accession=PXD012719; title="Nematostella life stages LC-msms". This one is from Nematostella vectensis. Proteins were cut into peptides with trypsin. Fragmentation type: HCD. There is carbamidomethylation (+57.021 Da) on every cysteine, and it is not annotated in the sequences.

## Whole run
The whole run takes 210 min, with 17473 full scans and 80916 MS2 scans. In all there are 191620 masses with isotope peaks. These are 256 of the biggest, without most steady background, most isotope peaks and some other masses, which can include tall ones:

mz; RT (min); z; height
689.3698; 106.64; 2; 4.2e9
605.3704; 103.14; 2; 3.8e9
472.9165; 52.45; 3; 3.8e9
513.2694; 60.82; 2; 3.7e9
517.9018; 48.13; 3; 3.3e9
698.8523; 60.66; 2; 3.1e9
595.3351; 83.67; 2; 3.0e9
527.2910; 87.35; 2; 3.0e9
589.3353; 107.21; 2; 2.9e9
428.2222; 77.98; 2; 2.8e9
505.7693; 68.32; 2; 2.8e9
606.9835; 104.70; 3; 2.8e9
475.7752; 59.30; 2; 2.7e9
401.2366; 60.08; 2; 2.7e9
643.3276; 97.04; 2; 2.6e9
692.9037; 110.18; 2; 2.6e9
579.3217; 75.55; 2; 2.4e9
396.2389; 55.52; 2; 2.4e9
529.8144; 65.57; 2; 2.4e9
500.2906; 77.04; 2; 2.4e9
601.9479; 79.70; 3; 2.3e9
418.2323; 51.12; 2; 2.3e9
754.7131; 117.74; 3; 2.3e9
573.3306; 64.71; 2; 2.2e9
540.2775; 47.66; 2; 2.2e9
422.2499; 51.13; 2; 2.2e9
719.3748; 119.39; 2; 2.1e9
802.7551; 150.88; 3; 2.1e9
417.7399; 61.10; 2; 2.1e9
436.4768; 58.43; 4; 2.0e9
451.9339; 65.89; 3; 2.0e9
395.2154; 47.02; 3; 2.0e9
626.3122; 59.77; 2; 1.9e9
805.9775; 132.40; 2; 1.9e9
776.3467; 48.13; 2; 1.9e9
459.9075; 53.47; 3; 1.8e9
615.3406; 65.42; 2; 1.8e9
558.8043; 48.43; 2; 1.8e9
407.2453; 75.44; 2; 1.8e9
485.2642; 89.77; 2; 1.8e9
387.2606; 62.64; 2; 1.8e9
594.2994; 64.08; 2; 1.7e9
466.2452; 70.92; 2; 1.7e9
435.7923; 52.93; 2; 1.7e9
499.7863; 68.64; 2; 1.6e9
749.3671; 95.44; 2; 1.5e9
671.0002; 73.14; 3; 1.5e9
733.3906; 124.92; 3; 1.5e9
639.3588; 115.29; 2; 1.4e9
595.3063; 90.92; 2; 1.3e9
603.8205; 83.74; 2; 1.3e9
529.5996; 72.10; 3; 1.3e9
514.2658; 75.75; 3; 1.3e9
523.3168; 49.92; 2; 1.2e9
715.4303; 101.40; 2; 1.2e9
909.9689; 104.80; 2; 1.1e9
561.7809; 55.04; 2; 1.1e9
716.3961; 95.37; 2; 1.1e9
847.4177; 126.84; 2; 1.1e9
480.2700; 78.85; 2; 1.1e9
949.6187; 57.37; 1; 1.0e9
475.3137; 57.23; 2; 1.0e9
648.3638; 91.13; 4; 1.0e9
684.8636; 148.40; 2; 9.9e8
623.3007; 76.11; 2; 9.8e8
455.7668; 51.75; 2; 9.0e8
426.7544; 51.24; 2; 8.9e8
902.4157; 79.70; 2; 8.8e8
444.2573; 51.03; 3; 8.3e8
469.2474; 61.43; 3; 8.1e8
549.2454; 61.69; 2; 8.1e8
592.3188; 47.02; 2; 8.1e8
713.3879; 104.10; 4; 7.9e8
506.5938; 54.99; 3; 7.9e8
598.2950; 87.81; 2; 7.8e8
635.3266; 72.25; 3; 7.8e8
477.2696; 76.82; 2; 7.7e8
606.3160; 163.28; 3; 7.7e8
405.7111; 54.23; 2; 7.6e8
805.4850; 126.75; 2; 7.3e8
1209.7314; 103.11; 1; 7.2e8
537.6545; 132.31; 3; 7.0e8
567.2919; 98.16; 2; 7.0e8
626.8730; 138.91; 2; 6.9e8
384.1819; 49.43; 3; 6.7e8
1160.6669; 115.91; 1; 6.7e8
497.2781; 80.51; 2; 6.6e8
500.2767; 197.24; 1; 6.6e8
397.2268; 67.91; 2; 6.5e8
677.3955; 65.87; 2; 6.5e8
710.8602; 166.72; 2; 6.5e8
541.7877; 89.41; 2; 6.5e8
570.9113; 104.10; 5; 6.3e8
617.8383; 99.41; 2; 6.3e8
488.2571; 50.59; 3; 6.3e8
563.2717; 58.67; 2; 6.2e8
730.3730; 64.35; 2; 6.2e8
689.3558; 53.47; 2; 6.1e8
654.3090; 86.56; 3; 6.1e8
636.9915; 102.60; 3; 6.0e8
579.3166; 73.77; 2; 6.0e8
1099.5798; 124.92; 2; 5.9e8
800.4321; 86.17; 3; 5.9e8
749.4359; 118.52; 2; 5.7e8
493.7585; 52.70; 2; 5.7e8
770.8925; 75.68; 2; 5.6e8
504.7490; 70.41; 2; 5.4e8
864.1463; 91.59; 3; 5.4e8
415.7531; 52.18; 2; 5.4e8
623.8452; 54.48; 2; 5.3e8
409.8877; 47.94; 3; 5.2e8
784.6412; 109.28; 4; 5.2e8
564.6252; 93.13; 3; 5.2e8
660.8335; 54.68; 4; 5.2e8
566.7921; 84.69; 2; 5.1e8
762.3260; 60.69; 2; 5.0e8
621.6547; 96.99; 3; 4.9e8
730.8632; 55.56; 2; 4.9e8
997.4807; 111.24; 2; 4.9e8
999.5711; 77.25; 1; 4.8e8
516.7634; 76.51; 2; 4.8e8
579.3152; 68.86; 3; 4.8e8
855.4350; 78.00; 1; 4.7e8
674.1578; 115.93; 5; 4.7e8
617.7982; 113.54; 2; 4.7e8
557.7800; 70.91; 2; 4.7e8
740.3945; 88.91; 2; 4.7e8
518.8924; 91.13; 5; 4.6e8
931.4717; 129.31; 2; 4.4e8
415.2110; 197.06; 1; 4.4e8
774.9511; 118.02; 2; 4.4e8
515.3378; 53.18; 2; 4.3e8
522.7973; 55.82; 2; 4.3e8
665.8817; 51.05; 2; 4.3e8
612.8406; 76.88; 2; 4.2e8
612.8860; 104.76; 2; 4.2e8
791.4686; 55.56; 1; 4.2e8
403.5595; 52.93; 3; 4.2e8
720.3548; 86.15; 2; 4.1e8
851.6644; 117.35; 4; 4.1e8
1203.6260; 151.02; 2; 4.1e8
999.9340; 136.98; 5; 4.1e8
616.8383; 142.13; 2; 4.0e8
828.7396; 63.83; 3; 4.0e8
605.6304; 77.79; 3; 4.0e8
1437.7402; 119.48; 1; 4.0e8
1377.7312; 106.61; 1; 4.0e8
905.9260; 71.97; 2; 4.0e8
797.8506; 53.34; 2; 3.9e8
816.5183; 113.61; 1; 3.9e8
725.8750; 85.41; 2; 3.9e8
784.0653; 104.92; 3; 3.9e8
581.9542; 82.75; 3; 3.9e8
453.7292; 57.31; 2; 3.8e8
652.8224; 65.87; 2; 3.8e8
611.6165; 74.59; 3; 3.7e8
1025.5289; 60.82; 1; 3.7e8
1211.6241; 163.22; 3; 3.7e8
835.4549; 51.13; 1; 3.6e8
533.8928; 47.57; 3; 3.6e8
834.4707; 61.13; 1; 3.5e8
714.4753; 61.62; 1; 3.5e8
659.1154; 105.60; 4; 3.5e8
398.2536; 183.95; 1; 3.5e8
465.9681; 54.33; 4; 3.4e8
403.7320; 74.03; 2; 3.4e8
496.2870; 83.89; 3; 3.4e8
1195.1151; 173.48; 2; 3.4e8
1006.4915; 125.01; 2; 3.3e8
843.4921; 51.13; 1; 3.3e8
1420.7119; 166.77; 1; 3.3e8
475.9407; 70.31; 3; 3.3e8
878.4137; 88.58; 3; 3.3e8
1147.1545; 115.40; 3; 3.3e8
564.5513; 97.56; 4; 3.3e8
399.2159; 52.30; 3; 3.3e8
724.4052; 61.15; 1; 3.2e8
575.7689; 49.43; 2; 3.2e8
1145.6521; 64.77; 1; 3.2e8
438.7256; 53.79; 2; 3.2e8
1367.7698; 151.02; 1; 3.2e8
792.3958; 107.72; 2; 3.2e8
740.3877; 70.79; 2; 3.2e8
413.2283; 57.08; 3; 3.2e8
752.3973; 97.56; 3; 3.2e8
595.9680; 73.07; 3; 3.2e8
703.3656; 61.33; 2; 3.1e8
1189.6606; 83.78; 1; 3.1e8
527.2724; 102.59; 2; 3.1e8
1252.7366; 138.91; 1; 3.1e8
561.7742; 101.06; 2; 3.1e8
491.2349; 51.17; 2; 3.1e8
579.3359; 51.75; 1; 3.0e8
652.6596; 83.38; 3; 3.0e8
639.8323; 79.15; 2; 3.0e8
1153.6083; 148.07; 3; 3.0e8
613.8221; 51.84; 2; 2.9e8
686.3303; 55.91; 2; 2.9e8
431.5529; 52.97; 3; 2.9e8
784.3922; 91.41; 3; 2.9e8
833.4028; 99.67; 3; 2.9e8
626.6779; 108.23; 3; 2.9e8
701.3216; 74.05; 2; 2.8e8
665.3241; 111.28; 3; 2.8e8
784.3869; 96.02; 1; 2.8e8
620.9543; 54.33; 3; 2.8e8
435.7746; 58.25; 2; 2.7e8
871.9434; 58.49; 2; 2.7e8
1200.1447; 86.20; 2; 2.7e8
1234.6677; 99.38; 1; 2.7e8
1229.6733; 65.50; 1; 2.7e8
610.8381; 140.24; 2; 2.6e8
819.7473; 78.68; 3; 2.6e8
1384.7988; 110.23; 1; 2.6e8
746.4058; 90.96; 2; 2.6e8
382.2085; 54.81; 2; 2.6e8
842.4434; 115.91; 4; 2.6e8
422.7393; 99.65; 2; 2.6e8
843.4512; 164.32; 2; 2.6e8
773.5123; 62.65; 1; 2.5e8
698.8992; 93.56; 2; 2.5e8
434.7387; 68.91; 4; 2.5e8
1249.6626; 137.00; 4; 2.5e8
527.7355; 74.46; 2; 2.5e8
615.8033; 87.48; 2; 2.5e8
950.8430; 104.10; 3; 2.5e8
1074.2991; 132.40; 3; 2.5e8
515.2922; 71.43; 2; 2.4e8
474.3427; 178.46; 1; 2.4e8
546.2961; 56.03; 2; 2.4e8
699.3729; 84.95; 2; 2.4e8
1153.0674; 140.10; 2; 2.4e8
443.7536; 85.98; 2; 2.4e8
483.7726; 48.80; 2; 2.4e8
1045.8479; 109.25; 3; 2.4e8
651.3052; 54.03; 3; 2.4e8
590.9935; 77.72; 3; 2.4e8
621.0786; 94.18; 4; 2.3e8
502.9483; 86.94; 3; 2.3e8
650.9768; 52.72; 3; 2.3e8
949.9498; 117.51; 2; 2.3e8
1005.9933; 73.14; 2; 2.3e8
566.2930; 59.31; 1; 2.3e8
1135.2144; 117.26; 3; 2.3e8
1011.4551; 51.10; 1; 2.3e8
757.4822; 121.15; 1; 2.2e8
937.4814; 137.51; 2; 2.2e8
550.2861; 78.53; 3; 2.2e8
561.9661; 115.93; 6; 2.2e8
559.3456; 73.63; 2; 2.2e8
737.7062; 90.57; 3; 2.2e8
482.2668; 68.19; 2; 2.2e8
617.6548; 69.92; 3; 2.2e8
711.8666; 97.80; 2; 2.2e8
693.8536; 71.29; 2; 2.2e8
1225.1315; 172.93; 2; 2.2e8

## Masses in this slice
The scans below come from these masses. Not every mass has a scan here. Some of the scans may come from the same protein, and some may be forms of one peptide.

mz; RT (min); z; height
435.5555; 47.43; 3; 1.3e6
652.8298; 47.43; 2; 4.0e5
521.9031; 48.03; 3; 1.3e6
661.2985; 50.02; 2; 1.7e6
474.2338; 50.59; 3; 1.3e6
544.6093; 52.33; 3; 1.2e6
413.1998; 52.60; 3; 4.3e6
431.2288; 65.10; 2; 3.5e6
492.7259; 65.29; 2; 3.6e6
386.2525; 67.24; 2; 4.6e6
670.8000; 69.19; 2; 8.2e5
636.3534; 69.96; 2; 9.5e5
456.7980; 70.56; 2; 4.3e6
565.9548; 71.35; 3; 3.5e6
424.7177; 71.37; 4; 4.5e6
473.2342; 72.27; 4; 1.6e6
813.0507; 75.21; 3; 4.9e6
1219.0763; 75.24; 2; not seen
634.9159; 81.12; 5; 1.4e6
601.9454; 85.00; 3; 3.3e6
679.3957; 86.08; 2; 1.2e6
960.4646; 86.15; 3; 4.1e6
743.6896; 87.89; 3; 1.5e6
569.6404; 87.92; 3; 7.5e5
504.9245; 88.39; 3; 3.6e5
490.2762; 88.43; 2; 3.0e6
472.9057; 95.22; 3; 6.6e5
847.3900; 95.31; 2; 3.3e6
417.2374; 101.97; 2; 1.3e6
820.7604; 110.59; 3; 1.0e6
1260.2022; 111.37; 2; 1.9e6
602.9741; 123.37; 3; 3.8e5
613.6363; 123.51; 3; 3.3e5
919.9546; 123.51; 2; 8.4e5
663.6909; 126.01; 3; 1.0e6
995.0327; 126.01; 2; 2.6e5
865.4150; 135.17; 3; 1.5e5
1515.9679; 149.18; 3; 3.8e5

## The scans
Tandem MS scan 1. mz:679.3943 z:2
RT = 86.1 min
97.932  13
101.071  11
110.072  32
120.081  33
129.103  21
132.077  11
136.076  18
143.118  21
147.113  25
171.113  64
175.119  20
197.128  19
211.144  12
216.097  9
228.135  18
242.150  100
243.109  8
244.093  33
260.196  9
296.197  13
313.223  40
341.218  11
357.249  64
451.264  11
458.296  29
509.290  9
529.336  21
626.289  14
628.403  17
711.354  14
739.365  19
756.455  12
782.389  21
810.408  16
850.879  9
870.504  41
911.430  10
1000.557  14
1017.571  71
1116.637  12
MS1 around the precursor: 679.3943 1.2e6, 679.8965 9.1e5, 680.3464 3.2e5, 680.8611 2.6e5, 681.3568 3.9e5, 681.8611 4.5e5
Sequences that fit:
#1 LGAVFNQVATPLK [0.99]
From: Splicing factor 3B subunit 3 (NEMVEDRAFT_v1g238290, A7RHF3)
Annotated peaks: Q immonium (101.07), F immonium (120.08), y1-H2O (129.10), a2 (143.12), y1 (147.11), b2 (171.11), internal PL (211.14), internal QV (228.14), b3 (242.15), internal NQ (243.11), y2 (260.20), a4 (313.22), b4 (341.22), y3 (357.25), y4 (458.30), y9++ (509.29), y5 (529.34), y6 (628.40), y7 (756.46), y8 (870.50), y9 (1017.57), y10 (1116.64)

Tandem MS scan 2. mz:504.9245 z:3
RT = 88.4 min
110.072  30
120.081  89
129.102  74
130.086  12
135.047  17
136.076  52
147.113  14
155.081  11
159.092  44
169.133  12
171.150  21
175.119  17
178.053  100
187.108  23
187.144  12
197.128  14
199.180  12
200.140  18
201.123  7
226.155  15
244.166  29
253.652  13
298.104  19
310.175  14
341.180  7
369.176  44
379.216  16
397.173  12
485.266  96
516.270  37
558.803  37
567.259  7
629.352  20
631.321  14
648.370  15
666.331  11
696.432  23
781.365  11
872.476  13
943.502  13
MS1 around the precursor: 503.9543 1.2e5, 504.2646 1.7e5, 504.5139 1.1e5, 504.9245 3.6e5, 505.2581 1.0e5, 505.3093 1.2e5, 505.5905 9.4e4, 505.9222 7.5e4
Sequences that fit:
#1 (pyro)-QADVFPDKLHFGR [0.99]
From: methylcrotonoyl-CoA carboxylase (NEMVEDRAFT_v1g204823, A7S0B5)
Annotated peaks: H immonium (110.07), F immonium (120.08), a2 (155.08), y1 (175.12), b3 (298.10), internal PDK (341.18), a4 (369.18), b4 (397.17), y8++ (485.27), y4 (516.27), y9++ (558.80), y5 (629.35), y7 (872.48)

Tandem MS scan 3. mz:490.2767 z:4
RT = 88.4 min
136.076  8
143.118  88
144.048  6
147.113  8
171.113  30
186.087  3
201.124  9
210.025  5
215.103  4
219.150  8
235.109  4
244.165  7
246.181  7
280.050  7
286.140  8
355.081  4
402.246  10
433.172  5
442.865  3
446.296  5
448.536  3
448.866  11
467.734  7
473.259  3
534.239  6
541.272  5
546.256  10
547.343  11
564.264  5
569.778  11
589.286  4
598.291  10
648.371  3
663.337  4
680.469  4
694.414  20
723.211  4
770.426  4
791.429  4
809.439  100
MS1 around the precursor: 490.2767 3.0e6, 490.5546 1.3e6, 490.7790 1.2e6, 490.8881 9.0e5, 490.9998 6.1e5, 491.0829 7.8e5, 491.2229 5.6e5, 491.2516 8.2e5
Sequences that fit:
#1 GIFVAFVHKDSPAALGGLR at M+3 [0.30]
From: PDZ domain-containing protein (NEMVEDRAFT_v1g101975, A7S2D9), if the peptide is right
Annotated peaks: a2 (143.12), b2 (171.11), y4 (402.25)

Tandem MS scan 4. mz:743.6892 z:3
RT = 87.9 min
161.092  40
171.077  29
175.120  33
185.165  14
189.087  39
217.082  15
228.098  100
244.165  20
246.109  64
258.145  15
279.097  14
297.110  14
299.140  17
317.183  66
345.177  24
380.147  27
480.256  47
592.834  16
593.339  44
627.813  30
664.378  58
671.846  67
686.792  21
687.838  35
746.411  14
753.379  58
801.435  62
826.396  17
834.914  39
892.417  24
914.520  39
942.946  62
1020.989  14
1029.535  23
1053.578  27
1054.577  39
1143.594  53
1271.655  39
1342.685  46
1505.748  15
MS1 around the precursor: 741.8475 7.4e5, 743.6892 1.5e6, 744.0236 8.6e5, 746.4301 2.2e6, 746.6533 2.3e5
Sequences that fit:
#1 TSGVTDYYAQNDLHALYAAR [0.99]
From: methylcrotonoyl-CoA carboxylase (NEMVEDRAFT_v1g204823, A7S0B5)
Annotated peaks: a2 (161.09), b2-H2O (171.08), y1 (175.12), b2 (189.09), internal TD (217.08), b3-H2O (228.10), b3 (246.11), internal GVT (258.15), internal DY (279.10), a4 (317.18), b4 (345.18), internal TDY (380.15), y4 (480.26), y5 (593.34), y11-NH3++ (627.81), y6 (664.38), y12++ (671.85), y13++ (753.38), y7 (801.44), y14-NH3++ (826.40), y14++ (834.91), y15++ (892.42), y8 (914.52), y16++ (942.95), y18++ (1020.99), y10 (1143.59), y11 (1271.66), y12 (1342.69), y13 (1505.75)

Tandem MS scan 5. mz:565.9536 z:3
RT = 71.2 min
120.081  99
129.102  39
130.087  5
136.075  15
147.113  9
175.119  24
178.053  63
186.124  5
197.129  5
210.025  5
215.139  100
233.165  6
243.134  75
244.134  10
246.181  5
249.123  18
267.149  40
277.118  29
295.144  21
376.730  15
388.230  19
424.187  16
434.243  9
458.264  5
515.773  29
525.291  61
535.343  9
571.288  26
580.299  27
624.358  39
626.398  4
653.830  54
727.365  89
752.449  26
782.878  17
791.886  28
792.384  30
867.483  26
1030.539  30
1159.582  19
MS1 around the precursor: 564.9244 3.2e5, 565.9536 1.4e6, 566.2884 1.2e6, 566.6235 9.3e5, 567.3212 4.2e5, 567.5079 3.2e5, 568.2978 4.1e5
Sequences that fit:
#1 IEFFEYDKVHNVR [0.99]
From: Phosphomannomutase (NEMVEDRAFT_v1g159761, A7RKH5)
Annotated peaks: F immonium (120.08), Y immonium (136.08), y1 (175.12), a2 (215.14), b2 (243.13), internal EF-CO (249.12), internal FF-CO (267.15), internal EF (277.12), internal FF (295.14), y6++ (376.73), y3 (388.23), internal EFF (424.19), y7++ (434.24), y8++ (515.77), y4 (525.29), y9-H2O++ (571.29), y9++ (580.30), y5 (624.36), y10++ (653.83), y11++ (727.37), y6 (752.45), y12-H2O++ (782.88), y12++ (791.89), y12++ iso1 (792.38), y7 (867.48), y8 (1030.54), y9 (1159.58)

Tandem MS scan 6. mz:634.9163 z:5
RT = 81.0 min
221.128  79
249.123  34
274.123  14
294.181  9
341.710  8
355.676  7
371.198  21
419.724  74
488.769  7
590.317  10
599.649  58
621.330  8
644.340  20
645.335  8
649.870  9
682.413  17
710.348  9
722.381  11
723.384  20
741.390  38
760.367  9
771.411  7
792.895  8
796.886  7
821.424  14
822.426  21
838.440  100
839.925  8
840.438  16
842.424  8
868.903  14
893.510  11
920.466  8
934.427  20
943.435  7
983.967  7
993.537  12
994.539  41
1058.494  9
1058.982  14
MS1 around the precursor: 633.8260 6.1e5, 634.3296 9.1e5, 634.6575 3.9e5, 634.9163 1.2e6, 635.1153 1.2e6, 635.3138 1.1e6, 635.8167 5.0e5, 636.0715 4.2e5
Sequences that fit:
#1 TFMGSVSEYCIHHATTPITVVPPPDREK at M+1 [0.60]
From: UspA domain-containing protein (NEMVEDRAFT_v1g237392, A7SNQ5), if the peptide is right
Annotated peaks: a2 (221.13), b2 (249.12), internal CI (274.12), internal VPP (294.18), y6++ (371.20), y7++ (419.72), y5 (644.34), y19+++ (723.38), y6 (741.39), y7-NH3 (821.42), y7-NH3 iso1 (822.43), y7 (838.44), b19-H2O++ (1058.49)

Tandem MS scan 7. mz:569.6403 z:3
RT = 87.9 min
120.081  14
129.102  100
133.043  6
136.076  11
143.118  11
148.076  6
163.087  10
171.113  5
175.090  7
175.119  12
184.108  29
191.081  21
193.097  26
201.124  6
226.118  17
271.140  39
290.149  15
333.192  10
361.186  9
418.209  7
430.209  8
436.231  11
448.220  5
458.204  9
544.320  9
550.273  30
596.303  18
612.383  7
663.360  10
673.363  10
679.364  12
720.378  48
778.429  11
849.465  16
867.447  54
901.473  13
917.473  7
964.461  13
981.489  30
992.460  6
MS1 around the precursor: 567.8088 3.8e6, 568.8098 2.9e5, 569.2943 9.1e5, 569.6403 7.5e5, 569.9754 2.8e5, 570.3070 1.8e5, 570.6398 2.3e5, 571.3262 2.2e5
Sequences that fit:
#1 VPVGDQPLDIEQQIR [0.90]
From: dynamin GTPase (NEMVEDRAFT_v1g191557, A7SN34)
Annotated peaks: y1 (175.12), y4 (544.32), b6 (596.30), y5 (673.36), y7 (901.47)

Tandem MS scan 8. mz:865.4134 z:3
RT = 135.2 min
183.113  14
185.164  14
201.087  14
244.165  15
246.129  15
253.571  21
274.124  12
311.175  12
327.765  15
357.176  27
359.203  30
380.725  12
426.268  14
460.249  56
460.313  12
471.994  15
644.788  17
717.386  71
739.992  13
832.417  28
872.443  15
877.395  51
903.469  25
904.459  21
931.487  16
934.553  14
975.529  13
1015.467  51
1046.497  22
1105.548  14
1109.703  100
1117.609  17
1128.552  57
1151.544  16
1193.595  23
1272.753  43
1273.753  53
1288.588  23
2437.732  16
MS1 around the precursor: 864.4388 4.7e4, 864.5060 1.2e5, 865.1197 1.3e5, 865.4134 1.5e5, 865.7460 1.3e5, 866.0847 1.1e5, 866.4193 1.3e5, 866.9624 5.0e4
Sequences that fit:
#1 (ac)-AASMNDRNILCLFDVDGTVTPSR [0.90]
From: Phosphomannomutase (NEMVEDRAFT_v1g159761, A7RKH5)
Annotated peaks: y3 (359.20), y4 (460.25), b11++ (644.79), y7 (717.39), y8 (832.42), y9 (931.49), b9 (1015.47), y10 (1046.50), b10 (1128.55), y11 (1193.60), b11 (1288.59)

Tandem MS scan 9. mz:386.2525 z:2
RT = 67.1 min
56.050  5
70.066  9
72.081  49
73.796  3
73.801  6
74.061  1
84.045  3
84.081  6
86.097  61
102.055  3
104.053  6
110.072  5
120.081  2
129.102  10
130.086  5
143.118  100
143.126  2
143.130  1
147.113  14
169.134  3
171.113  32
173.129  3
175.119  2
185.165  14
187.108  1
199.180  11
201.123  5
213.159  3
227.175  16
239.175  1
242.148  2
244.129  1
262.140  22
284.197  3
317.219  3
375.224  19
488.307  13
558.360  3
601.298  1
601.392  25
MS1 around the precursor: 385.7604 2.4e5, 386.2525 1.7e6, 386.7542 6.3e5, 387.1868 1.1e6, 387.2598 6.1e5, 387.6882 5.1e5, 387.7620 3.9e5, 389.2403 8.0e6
Sequences that fit:
#1 VAILEVK [0.30]
From: Uncharacterized protein (NEMVEDRAFT_v1g248059, A7SY97), if the peptide is right
Annotated peaks: V immonium (72.08), E-H2O immonium (84.05), K-NH3 immonium (84.08), L/I immonium (86.10), E immonium (102.06), y1-H2O (129.10), y1-NH3 (130.09), a2 (143.12), y1 (147.11), b2 (171.11), internal IL-CO (199.18), internal IL (227.18), b3 (284.20), y3 (375.22), y4 (488.31), y5 (601.39)

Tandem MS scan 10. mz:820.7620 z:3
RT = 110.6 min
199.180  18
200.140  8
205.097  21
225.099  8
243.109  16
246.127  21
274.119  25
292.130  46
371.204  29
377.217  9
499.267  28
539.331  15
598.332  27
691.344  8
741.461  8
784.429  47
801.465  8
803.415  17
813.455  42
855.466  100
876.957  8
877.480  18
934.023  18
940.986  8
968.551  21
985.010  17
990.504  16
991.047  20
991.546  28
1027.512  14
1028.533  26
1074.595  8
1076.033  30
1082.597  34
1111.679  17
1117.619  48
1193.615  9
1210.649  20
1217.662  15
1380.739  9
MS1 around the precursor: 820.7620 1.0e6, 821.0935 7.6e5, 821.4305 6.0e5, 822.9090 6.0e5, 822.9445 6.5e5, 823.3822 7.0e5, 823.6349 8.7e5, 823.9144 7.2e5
Sequences that fit:
#1 FGSLSAQNFQGLQNIASVVQHSK [0.99]
From: 26S proteasome non-ATPase regulatory subunit 9 (NEMVEDRAFT_v1g183435, A7RYI6)
Annotated peaks: b2 (205.10), internal HS (225.10), internal QN (243.11), b3-H2O (274.12), b3 (292.13), y3 (371.20), y4 (499.27), y5 (598.33), b7 (691.34), y7 (784.43), y8 (855.47), y16-NH3++ (876.96), y17-NH3++ (940.99), y9 (968.55), y18++ (985.01), y19++ (1028.53), y10 (1082.60), y11-NH3 (1193.62), y11 (1210.65), y13 (1380.74)

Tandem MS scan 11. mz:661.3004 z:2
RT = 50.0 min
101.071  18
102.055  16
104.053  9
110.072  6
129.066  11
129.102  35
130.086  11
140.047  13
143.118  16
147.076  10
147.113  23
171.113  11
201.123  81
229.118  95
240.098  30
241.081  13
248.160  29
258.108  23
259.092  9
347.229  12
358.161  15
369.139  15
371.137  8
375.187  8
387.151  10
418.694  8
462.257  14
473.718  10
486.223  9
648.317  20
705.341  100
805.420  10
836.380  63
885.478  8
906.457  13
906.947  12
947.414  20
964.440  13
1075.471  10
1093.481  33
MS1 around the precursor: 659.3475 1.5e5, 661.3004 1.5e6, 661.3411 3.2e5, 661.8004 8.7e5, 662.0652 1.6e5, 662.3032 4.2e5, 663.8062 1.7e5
Sequences that fit:
#1 VEEQMGGEDVTK [0.99]
From: Phosphomannomutase (NEMVEDRAFT_v1g159761, A7RKH5)
Annotated peaks: Q immonium (101.07), E immonium (102.06), M immonium (104.05), y1-H2O (129.10), y1-NH3 (130.09), y1 (147.11), a2 (201.12), b2 (229.12), internal EQ-H2O (240.10), internal EE-H2O (241.08), y2 (248.16), internal EQ (258.11), internal EE (259.09), y3 (347.23), b3 (358.16), internal EEQ-H2O (369.14), internal EEQ (387.15), y8++ (418.69), y4 (462.26), y9-H2O++ (473.72), b4 (486.22), y6 (648.32), y7 (705.34), y8 (836.38), y9-NH3 (947.41), y9 (964.44), y10-H2O (1075.47), y10 (1093.48)

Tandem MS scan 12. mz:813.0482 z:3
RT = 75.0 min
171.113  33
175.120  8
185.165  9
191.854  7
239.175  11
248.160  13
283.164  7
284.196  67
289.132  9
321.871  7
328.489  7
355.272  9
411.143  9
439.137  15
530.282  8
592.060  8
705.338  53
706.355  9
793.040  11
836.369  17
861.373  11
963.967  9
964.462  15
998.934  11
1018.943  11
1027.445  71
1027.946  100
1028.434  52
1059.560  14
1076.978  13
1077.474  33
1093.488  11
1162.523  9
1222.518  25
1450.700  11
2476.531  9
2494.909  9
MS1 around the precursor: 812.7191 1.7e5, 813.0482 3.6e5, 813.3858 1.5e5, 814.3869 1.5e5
Sequences that fit:
#1 IGLVGGSDQCKVEEQMGGEDVTK at M+1 [0.85]
From: Phosphomannomutase (NEMVEDRAFT_v1g159761, A7RKH5)
Annotated peaks: b2 (171.11), y2 (248.16), b3 (284.20), internal CK (289.13), y7 (705.34), y18++ (998.93), y19++ (1027.45), y19++ iso1 (1027.95), y20++ (1076.98), y20++ iso1 (1077.47), y10 (1093.49), y11 (1222.52)

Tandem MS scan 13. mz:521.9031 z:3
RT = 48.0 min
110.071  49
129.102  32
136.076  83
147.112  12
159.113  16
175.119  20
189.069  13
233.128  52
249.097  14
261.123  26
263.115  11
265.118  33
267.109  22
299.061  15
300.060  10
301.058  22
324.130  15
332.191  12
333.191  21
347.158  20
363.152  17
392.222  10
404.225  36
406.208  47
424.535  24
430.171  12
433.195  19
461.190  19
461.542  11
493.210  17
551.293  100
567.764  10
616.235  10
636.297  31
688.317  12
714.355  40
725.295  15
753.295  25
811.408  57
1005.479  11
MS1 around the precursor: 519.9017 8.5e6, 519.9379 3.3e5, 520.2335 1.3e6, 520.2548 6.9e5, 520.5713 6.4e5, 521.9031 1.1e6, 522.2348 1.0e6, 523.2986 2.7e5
Sequences that fit:
#1 YEHEGHPYFASAR [0.99]
From: methylcrotonoyl-CoA carboxylase (NEMVEDRAFT_v1g204823, A7S0B5)
Annotated peaks: H immonium (110.07), Y immonium (136.08), y1 (175.12), internal PY-CO (233.13), internal EH-H2O (249.10), internal PY (261.12), a2 (265.12), internal EH (267.11), internal HEG (324.13), y3 (333.19), y4 (404.23), y7++ (406.21), y11+++ (424.54), b3 (430.17), internal HEGH (461.19), y5 (551.29), y10++ (567.76), b5 (616.24), y11++ (636.30), y6 (714.36), a6 (725.30), b6 (753.30), y7 (811.41), y9 (1005.48)

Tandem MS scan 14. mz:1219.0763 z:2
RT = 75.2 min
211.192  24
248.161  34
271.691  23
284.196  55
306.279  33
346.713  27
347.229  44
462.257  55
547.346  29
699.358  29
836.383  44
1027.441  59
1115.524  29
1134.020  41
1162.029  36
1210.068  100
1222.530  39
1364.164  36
Sequences that fit:
#1 IGLVGGSDQCKVEEQMGGEDVTK at M+1 [0.90]
From: Phosphomannomutase (NEMVEDRAFT_v1g159761, A7RKH5)
Annotated peaks: y2 (248.16), b3 (284.20), y3 (347.23), y4 (462.26), y8 (836.38), y19++ (1027.44), y22++ (1162.03), precursor-NH3++ (1210.07), y11 (1222.53)

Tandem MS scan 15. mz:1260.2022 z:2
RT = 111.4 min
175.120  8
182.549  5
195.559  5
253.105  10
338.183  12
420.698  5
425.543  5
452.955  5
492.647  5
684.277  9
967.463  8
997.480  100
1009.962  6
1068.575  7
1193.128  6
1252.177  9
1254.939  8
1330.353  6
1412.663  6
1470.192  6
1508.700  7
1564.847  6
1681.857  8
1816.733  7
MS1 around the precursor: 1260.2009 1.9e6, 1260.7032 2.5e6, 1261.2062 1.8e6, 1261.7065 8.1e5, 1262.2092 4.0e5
Sequences that fit: unassigned

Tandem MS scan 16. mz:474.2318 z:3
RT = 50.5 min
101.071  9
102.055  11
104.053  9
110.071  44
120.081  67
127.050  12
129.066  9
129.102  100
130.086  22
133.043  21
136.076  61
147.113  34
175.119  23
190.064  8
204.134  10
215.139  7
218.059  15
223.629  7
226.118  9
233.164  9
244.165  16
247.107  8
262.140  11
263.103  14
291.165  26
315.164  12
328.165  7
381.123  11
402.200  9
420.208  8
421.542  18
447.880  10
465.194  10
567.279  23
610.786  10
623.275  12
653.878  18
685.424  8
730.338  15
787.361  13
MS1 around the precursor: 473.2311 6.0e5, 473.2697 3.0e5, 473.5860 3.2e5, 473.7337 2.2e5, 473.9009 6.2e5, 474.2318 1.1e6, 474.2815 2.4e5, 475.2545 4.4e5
Sequences that fit:
#1 GTHFIELCCKR [0.60]
From: methylcrotonoyl-CoA carboxylase (NEMVEDRAFT_v1g204823, A7S0B5), if the peptide is right
Annotated peaks: E immonium (102.06), H immonium (110.07), F immonium (120.08), C(cam) immonium (133.04), y1 (175.12), y9+++ (421.54), y4 (623.28)

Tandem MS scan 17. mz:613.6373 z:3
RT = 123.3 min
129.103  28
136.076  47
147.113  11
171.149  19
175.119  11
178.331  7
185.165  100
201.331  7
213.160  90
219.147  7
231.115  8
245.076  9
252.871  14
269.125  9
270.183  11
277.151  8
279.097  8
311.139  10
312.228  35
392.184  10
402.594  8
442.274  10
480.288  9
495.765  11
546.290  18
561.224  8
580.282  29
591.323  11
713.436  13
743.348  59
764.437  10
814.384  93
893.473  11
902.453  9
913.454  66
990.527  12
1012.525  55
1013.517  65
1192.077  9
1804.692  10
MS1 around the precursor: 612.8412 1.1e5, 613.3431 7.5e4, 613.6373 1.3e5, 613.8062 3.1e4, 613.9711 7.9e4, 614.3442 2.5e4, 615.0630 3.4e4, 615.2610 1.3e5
Sequences that fit:
#1 LYDYFFPENGLVAYK [0.90]
From: Phosphomannomutase (NEMVEDRAFT_v1g159761, A7RKH5)
Annotated peaks: y1-H2O (129.10), Y immonium (136.08), y1 (147.11), b2 (277.15), b3 (392.18), y4 (480.29), y9++ (495.77), y7 (764.44), y8 (893.47), y9 (990.53)
Likely also present: VIVVAYANYGR [z=2] - y1 (175.12), b2 (213.16), b3 (312.23), y5 (580.28), y6 (743.35), y7 (814.38), y8 (913.45), y9 (1012.53)

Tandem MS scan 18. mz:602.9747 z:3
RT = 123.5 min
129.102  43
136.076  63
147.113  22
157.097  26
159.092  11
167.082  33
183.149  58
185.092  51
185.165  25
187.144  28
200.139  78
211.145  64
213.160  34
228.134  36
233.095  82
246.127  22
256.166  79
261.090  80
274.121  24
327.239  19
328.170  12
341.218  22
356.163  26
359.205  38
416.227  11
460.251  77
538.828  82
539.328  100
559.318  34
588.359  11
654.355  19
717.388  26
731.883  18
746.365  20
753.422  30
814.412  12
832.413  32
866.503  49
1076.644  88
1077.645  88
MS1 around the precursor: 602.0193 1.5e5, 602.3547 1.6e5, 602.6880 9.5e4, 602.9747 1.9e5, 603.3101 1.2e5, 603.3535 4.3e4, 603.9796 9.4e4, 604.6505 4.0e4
Against scan 8, this peptide measures about 787.32 Da lighter. Shared peaks include that scan's y3, y4, y7 and y8.
Sequences that fit:
#1 NILCLFDVDGTVTPSR [0.90]
From: Phosphomannomutase (NEMVEDRAFT_v1g159761, A7RKH5)
Annotated peaks: a2 (200.14), b2 (228.13), b3 (341.22), y3 (359.21), y4 (460.25), y5 (559.32), y7 (717.39), y8-H2O (814.41), y8 (832.41)

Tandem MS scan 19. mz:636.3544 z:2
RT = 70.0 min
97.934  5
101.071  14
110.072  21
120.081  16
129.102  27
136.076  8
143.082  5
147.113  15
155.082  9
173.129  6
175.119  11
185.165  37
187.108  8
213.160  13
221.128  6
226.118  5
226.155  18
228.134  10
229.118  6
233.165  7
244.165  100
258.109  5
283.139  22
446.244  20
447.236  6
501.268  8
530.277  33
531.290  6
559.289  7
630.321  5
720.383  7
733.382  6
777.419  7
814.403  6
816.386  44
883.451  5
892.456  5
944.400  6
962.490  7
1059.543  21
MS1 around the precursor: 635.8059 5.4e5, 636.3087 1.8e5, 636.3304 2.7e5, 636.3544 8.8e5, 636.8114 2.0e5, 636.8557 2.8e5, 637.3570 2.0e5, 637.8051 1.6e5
Sequences that fit:
#1 IVPGQYLAADPK [0.99]
From: Splicing factor 3B subunit 3 (NEMVEDRAFT_v1g238290, A7RHF3)
Annotated peaks: Q immonium (101.07), y1-H2O (129.10), Y immonium (136.08), internal AA (143.08), y1 (147.11), internal PG (155.08), a2 (185.17), b2 (213.16), y2-H2O (226.16), y2 (244.17), internal AAD (258.11), internal PGQ (283.14), y5 (501.27), y10++ (530.28), internal PGQYL (559.29), internal PGQYLA (630.32), y7 (777.42), y9 (962.49), y10 (1059.54)

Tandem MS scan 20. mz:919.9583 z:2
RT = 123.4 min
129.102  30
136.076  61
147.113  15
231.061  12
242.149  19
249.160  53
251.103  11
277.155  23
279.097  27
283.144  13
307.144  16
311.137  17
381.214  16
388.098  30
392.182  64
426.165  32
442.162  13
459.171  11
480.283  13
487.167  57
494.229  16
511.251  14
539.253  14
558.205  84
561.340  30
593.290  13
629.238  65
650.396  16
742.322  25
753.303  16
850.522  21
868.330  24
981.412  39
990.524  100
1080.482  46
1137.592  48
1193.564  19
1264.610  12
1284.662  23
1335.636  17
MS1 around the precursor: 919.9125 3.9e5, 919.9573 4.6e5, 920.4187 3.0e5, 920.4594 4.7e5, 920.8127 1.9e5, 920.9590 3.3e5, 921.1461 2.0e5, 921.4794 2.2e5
The same neutral mass as scan 17, in a different charge state and at about the same time. Shared peaks include scan 17's b2, b3, y1, y4 and y9.
Sequences that fit:
#1 LYDYFFPENGLVAYK [0.99]
From: Phosphomannomutase (NEMVEDRAFT_v1g159761, A7RKH5)
Annotated peaks: y1-H2O (129.10), Y immonium (136.08), y1 (147.11), a2 (249.16), b2 (277.16), y3 (381.21), b3 (392.18), internal DYF (426.17), internal YDY (442.16), y4 (480.28), internal PENGL (511.25), y9 (990.52), y10 (1137.59), y11 (1284.66)

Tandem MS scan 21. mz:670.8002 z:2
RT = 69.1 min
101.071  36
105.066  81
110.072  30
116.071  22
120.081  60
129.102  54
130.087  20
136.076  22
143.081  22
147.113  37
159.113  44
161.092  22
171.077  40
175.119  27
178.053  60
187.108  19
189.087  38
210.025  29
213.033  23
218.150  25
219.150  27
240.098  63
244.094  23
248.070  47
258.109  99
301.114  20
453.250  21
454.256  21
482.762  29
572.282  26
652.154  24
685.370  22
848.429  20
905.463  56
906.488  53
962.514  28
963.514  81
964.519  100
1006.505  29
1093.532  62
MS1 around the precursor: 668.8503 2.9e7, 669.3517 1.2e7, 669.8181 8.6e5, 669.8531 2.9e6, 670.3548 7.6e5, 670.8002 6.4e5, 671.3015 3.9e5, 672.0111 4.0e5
Sequences that fit:
#1 SCSTGYLYAYR [0.99]
From: Splicing factor 3B subunit 3 (NEMVEDRAFT_v1g238290, A7RHF3)
Annotated peaks: Y immonium (136.08), y1 (175.12), b2 (248.07), y4 (572.28), y5 (685.37), y6 (848.43), y7 (905.46), y8 (1006.51), y9 (1093.53)

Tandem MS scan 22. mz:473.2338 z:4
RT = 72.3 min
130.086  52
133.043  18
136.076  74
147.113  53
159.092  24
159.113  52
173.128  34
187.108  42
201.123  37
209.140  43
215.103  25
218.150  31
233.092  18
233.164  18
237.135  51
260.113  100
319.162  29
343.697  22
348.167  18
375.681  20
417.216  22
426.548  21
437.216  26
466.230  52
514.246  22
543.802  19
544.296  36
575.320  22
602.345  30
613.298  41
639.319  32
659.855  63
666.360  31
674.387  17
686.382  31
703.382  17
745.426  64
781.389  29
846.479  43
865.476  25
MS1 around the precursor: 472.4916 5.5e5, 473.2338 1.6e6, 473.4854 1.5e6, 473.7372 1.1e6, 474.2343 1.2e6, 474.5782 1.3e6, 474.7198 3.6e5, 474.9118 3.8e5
Sequences that fit:
#1 HVEAEGFKEIHFFGDK [0.99]
From: Phosphomannomutase (NEMVEDRAFT_v1g159761, A7RKH5)
Annotated peaks: y1-NH3 (130.09), y1 (147.11), a2 (209.14), b2 (237.14), y3 (319.16), b3-H2O (348.17), y6++ (375.68), b11+++ (426.55), b4 (437.22), y4 (466.23), b9++ (514.25), y5 (613.30), b11++ (639.32)

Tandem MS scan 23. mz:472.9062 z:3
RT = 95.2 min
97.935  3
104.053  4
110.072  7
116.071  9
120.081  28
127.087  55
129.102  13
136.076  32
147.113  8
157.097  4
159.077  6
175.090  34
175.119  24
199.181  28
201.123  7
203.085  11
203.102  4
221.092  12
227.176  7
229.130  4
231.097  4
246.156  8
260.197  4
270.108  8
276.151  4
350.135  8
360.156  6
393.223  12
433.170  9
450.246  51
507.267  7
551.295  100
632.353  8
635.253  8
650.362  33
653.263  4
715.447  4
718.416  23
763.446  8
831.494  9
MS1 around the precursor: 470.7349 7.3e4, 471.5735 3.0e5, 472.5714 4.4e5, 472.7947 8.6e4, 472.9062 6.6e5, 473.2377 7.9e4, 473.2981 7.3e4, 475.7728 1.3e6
Sequences that fit:
#1 AMYGETLVTGFAR at M+1 [0.99]
From: methylcrotonoyl-CoA carboxylase (NEMVEDRAFT_v1g204823, A7S0B5)
Annotated peaks: M immonium (104.05), F immonium (120.08), Y immonium (136.08), internal TG (159.08), a2 (175.09), y1 (175.12), internal VT (201.12), b2 (203.09), internal ET-CO (203.10), internal YG (221.09), y2-NH3 (229.13), internal ET (231.10), y2 (246.16), y5++ (276.15), internal YGE (350.14), y3 (393.22), y4 (450.25), y5 (551.30), y6-H2O (632.35), b6-H2O (635.25), y6 (650.36), b6 (653.26), y7 (763.45)

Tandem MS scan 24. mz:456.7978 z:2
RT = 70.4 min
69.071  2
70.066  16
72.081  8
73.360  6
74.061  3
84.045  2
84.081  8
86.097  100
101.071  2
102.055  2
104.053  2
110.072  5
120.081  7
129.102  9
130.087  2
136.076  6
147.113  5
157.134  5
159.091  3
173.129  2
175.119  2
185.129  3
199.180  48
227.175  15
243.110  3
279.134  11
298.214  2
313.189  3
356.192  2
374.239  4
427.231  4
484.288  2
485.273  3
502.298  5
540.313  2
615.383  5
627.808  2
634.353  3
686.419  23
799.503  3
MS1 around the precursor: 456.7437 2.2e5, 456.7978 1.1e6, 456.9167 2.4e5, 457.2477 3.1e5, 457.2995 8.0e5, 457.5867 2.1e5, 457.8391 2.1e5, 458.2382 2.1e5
Sequences that fit:
#1 LLAIQNIK [0.99]
From: Phosphomannomutase (NEMVEDRAFT_v1g159761, A7RKH5)
Annotated peaks: Q-NH3 immonium (84.05), K-NH3 immonium (84.08), L/I immonium (86.10), Q immonium (101.07), y1-H2O (129.10), y1-NH3 (130.09), y1 (147.11), internal LA-CO (157.13), internal LA (185.13), a2 (199.18), b2 (227.18), internal QN (243.11), b3 (298.21), internal AIQ (313.19), internal IQN (356.19), y3 (374.24), internal AIQN (427.23), y4-H2O (484.29), y4-NH3 (485.27), y4 (502.30), y5 (615.38), y6 (686.42), y7 (799.50)

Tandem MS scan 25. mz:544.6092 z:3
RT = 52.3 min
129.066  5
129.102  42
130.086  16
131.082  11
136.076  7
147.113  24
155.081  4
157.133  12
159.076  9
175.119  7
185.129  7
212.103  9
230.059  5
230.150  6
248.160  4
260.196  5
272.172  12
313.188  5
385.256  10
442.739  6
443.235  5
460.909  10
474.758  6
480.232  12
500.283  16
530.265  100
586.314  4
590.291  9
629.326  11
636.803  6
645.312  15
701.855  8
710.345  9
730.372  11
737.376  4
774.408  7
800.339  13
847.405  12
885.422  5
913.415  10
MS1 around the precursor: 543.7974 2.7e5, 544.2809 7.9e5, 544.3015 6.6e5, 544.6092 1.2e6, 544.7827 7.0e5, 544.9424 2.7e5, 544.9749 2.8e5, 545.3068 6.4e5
Sequences that fit:
#1 ASAINNTIHGNFSGTK [0.90]
From: Splicing factor 3B subunit 3 (NEMVEDRAFT_v1g238290, A7RHF3)
Annotated peaks: y1-H2O (129.10), y1-NH3 (130.09), a2 (131.08), y1 (147.11), b2 (159.08), b3-H2O (212.10), y2-H2O (230.15), y2 (248.16), y12-NH3++ (636.80), y12++ (645.31), y13++ (701.86), y7 (710.35), y14++ (737.38), y8 (847.41)

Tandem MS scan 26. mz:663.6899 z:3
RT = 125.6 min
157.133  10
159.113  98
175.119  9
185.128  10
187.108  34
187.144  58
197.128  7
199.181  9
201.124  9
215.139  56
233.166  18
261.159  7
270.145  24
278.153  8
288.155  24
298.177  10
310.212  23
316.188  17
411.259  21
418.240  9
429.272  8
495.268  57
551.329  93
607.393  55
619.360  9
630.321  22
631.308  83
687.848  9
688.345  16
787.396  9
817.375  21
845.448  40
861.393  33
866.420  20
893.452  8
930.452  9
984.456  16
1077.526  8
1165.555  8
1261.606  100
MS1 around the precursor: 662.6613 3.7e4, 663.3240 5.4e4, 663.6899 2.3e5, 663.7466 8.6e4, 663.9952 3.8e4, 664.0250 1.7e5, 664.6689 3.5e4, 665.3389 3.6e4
Sequences that fit:
#1 SVTLTIIPSFICEHIMK [0.99]
From: PDZ domain-containing protein (NEMVEDRAFT_v1g101975, A7S2D9)
Annotated peaks: a2 (159.11), b2 (187.11), b3-H2O (270.15), y2 (278.15), b3 (288.16), internal IPS (298.18), internal TLT (316.19), internal IIPS (411.26), internal TLTI (429.27), y10++ (631.31), y11++ (687.85), y6 (817.38), y7 (930.45), y8 (1077.53), y10 (1261.61)

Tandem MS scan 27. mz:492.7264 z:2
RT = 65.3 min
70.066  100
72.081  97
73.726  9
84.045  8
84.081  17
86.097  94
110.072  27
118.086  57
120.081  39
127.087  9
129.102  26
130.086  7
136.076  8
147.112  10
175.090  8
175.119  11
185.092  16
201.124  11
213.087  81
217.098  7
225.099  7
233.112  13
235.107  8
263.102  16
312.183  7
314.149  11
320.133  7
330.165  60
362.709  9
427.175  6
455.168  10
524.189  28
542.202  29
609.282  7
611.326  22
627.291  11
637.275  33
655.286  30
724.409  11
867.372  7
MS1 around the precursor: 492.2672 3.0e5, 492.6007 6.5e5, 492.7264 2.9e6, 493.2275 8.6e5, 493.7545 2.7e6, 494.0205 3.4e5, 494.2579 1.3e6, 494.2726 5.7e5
Sequences that fit:
#1 AMDHSIPDV [0.99]
From: PDZ domain-containing protein (NEMVEDRAFT_v1g101975, A7S2D9)
Annotated peaks: P immonium (70.07), V immonium (72.08), L/I immonium (86.10), H immonium (110.07), y1 (118.09), a2 (175.09), internal PD-CO (185.09), internal SI (201.12), internal PD (213.09), internal HS (225.10), y2 (233.11), y3 (330.17), a4 (427.18), b4 (455.17), b5-H2O (524.19), b5 (542.20), a6 (627.29), b6-H2O (637.28), b6 (655.29), b8 (867.37)

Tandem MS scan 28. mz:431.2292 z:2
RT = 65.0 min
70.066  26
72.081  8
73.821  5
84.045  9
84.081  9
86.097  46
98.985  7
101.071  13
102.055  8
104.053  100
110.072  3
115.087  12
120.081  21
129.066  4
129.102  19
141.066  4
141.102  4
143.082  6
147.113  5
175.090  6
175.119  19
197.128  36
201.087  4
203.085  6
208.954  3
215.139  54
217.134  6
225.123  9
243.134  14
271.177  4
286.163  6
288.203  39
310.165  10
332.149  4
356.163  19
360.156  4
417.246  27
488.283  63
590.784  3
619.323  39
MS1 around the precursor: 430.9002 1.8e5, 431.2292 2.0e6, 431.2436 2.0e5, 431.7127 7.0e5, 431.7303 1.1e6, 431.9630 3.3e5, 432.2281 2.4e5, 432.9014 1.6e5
Sequences that fit:
#1 ELMAELR [0.98]
From: Phosphomannomutase (NEMVEDRAFT_v1g159761, A7RKH5)
Annotated peaks: E-H2O immonium (84.05), L/I immonium (86.10), a1 (102.06), M immonium (104.05), internal MA-CO (175.09), y1 (175.12), internal AE (201.09), internal MA (203.09), a2 (215.14), b2-H2O (225.12), b2 (243.13), y2-NH3 (271.18), y2 (288.20), y5++ (310.17), b3-H2O (356.16), y3 (417.25), y4 (488.28), y5 (619.32)

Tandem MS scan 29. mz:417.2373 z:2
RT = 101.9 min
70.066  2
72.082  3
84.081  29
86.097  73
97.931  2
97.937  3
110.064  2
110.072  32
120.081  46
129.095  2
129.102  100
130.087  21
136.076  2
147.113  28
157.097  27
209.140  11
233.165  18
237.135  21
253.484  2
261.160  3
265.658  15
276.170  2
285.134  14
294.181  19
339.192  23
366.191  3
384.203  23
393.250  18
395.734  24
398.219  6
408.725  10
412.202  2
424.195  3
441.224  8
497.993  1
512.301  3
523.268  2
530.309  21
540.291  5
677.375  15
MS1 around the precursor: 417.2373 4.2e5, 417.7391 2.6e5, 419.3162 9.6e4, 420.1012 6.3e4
Sequences that fit:
#1 HVGFVFK [0.95]
From: PDZ domain-containing protein (NEMVEDRAFT_v1g101975, A7S2D9)
Annotated peaks: V immonium (72.08), K-NH3 immonium (84.08), H immonium (110.07), F immonium (120.08), y1-H2O (129.10), y1-NH3 (130.09), y1 (147.11), a2 (209.14), b2 (237.14), y2-H2O (276.17), y2 (294.18), y3 (393.25), precursor-NH3++ (408.73), b4 (441.22), a5 (512.30), b5 (540.29)

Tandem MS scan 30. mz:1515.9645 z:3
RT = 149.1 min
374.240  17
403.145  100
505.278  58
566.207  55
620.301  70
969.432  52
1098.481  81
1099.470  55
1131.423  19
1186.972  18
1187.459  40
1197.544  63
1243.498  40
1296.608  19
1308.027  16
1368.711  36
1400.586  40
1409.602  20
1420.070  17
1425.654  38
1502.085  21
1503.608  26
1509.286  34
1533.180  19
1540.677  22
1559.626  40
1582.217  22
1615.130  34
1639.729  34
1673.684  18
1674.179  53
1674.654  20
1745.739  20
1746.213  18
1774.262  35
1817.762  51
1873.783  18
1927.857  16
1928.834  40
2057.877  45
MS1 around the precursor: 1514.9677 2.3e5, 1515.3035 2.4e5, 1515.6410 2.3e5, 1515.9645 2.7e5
Sequences that fit: no reliable match

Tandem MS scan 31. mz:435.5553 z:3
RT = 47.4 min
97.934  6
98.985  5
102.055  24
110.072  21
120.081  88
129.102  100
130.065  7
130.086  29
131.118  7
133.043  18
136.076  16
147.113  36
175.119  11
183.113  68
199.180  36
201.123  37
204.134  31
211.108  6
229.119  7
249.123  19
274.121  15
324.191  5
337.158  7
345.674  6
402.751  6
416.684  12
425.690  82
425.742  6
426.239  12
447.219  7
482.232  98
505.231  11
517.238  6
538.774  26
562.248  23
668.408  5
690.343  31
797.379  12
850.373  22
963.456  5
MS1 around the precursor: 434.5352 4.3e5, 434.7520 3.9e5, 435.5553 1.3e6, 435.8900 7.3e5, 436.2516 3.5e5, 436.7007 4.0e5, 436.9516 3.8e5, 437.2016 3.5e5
Sequences that fit:
#1 EVILCKDNEGK [0.99]
From: PDZ domain-containing protein (NEMVEDRAFT_v1g101975, A7S2D9)
Annotated peaks: a1 (102.06), y1-H2O (129.10), y1-NH3 (130.09), C(cam) immonium (133.04), y1 (147.11), a2 (201.12), y2 (204.13), b2-H2O (211.11), b2 (229.12), internal LC (274.12), b3-H2O (324.19), y6-NH3++ (337.16), y6++ (345.67), y7-H2O++ (416.68), y7++ (425.69), y4 (447.22), y8++ (482.23), y9++ (538.77), y5 (562.25), y6 (690.34), y7 (850.37), y8 (963.46)

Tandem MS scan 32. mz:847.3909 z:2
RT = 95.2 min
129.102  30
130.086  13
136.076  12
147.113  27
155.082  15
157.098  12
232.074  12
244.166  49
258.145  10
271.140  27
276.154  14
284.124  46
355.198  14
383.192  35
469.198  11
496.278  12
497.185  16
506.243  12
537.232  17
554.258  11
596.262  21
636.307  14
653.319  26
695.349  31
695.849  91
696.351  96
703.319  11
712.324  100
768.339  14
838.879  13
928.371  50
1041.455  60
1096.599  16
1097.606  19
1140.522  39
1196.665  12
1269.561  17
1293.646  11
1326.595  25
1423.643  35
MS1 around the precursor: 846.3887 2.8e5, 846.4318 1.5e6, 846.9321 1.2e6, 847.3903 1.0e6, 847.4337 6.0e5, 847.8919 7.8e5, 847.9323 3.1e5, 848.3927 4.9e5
Sequences that fit:
#1 VGNPGEVICDFTEEK [0.99]
From: UspA domain-containing protein (NEMVEDRAFT_v1g237392, A7SNQ5)
Annotated peaks: a2 (129.10), y1-NH3 (130.09), y1 (147.11), internal PG (155.08), b2 (157.10), y2-H2O (258.15), b3 (271.14), y2 (276.15), internal PGE (284.12), internal PGEV (383.19), internal PGEVI (496.28), y4 (506.24), b6-NH3 (537.23), b6 (554.26), b7-NH3 (636.31), b7 (653.32), y12-H2O++ (703.32), y12++ (712.32), y6 (768.34), precursor-NH3++ (838.88), y7 (928.37), b10 (1041.46), y9 (1140.52), y10 (1269.56), y11 (1326.60), y12 (1423.64)

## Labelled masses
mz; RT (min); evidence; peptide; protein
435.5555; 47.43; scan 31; EVILCKDNEGK; PDZ domain-containing protein (A7S2D9)
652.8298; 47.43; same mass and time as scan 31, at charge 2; EVILCKDNEGK; PDZ domain-containing protein (A7S2D9)
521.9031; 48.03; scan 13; YEHEGHPYFASAR; methylcrotonoyl-CoA carboxylase (A7S0B5)
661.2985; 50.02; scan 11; VEEQMGGEDVTK; Phosphomannomutase (A7RKH5)
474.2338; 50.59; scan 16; GTHFIELCCKR (uncertain); methylcrotonoyl-CoA carboxylase (A7S0B5), if the peptide is right
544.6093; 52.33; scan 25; ASAINNTIHGNFSGTK; Splicing factor 3B subunit 3 (A7RHF3)
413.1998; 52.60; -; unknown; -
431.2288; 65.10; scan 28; ELMAELR; Phosphomannomutase (A7RKH5)
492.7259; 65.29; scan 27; AMDHSIPDV; PDZ domain-containing protein (A7S2D9)
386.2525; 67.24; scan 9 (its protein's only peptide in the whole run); VAILEVK (only a guess); Uncharacterized protein (A7SY97), if the peptide is right (rests on one peptide)
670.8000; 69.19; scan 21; SCSTGYLYAYR; Splicing factor 3B subunit 3 (A7RHF3)
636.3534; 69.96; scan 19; IVPGQYLAADPK; Splicing factor 3B subunit 3 (A7RHF3)
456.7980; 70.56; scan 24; LLAIQNIK; Phosphomannomutase (A7RKH5)
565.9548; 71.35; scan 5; IEFFEYDKVHNVR; Phosphomannomutase (A7RKH5)
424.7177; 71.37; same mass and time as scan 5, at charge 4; IEFFEYDKVHNVR; Phosphomannomutase (A7RKH5)
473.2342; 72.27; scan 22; HVEAEGFKEIHFFGDK; Phosphomannomutase (A7RKH5)
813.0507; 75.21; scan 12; IGLVGGSDQCKVEEQMGGEDVTK at M+1; Phosphomannomutase (A7RKH5)
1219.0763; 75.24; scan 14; IGLVGGSDQCKVEEQMGGEDVTK at M+1; Phosphomannomutase (A7RKH5)
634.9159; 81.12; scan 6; TFMGSVSEYCIHHATTPITVVPPPDREK at M+1 (uncertain); UspA domain-containing protein (A7SNQ5), if the peptide is right
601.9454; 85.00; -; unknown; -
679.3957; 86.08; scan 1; LGAVFNQVATPLK; Splicing factor 3B subunit 3 (A7RHF3)
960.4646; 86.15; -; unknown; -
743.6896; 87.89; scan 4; TSGVTDYYAQNDLHALYAAR; methylcrotonoyl-CoA carboxylase (A7S0B5)
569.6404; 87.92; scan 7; VPVGDQPLDIEQQIR; dynamin GTPase (A7SN34)
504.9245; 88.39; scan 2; (pyro)-QADVFPDKLHFGR; methylcrotonoyl-CoA carboxylase (A7S0B5)
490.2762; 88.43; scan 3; GIFVAFVHKDSPAALGGLR at M+3 (only a guess); PDZ domain-containing protein (A7S2D9), if the peptide is right
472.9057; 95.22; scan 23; AMYGETLVTGFAR at M+1; methylcrotonoyl-CoA carboxylase (A7S0B5)
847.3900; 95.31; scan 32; VGNPGEVICDFTEEK; UspA domain-containing protein (A7SNQ5)
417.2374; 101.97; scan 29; HVGFVFK; PDZ domain-containing protein (A7S2D9)
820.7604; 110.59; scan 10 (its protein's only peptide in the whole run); FGSLSAQNFQGLQNIASVVQHSK; 26S proteasome non-ATPase regulatory subunit 9 (A7RYI6) (rests on one peptide)
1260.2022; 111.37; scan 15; unknown; -
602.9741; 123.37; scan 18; NILCLFDVDGTVTPSR; Phosphomannomutase (A7RKH5)
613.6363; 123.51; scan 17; LYDYFFPENGLVAYK; Phosphomannomutase (A7RKH5)
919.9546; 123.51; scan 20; LYDYFFPENGLVAYK; Phosphomannomutase (A7RKH5)
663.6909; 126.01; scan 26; SVTLTIIPSFICEHIMK; PDZ domain-containing protein (A7S2D9)
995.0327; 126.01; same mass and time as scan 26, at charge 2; SVTLTIIPSFICEHIMK; PDZ domain-containing protein (A7S2D9)
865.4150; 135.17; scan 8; (ac)-AASMNDRNILCLFDVDGTVTPSR; Phosphomannomutase (A7RKH5)
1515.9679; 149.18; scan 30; unknown; -

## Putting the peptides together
- Scans 1, 19, 21 and 25: 4 peptides of Splicing factor 3B subunit 3 (NEMVEDRAFT_v1g238290, A7RHF3). These scans cover residues 11-26, 115-126, 737-749 and 886-896 of its 1171 residues.
- Scans 2, 4, 13 and 23: 4 peptides of methylcrotonoyl-CoA carboxylase (NEMVEDRAFT_v1g204823, A7S0B5). These scans cover residues 133-145, 221-240, 301-313 and 465-477 of its 515 residues. Scan 16 may belong here too.
- Scans 5, 8, 11, 12, 14, 17, 18, 20, 22, 24 and 28: 9 peptides of Phosphomannomutase (NEMVEDRAFT_v1g159761, A7RKH5). These scans cover residues 2-24, 33-39, 44-81, 85-92, 146-158 and 199-214 of its 250 residues.
- Scans 26, 27, 29 and 31: 4 peptides of PDZ domain-containing protein (NEMVEDRAFT_v1g101975, A7S2D9). These scans cover residues 76-86, 170-176, 226-242 and 252-260 of its 260 residues. Scan 3 may belong here too.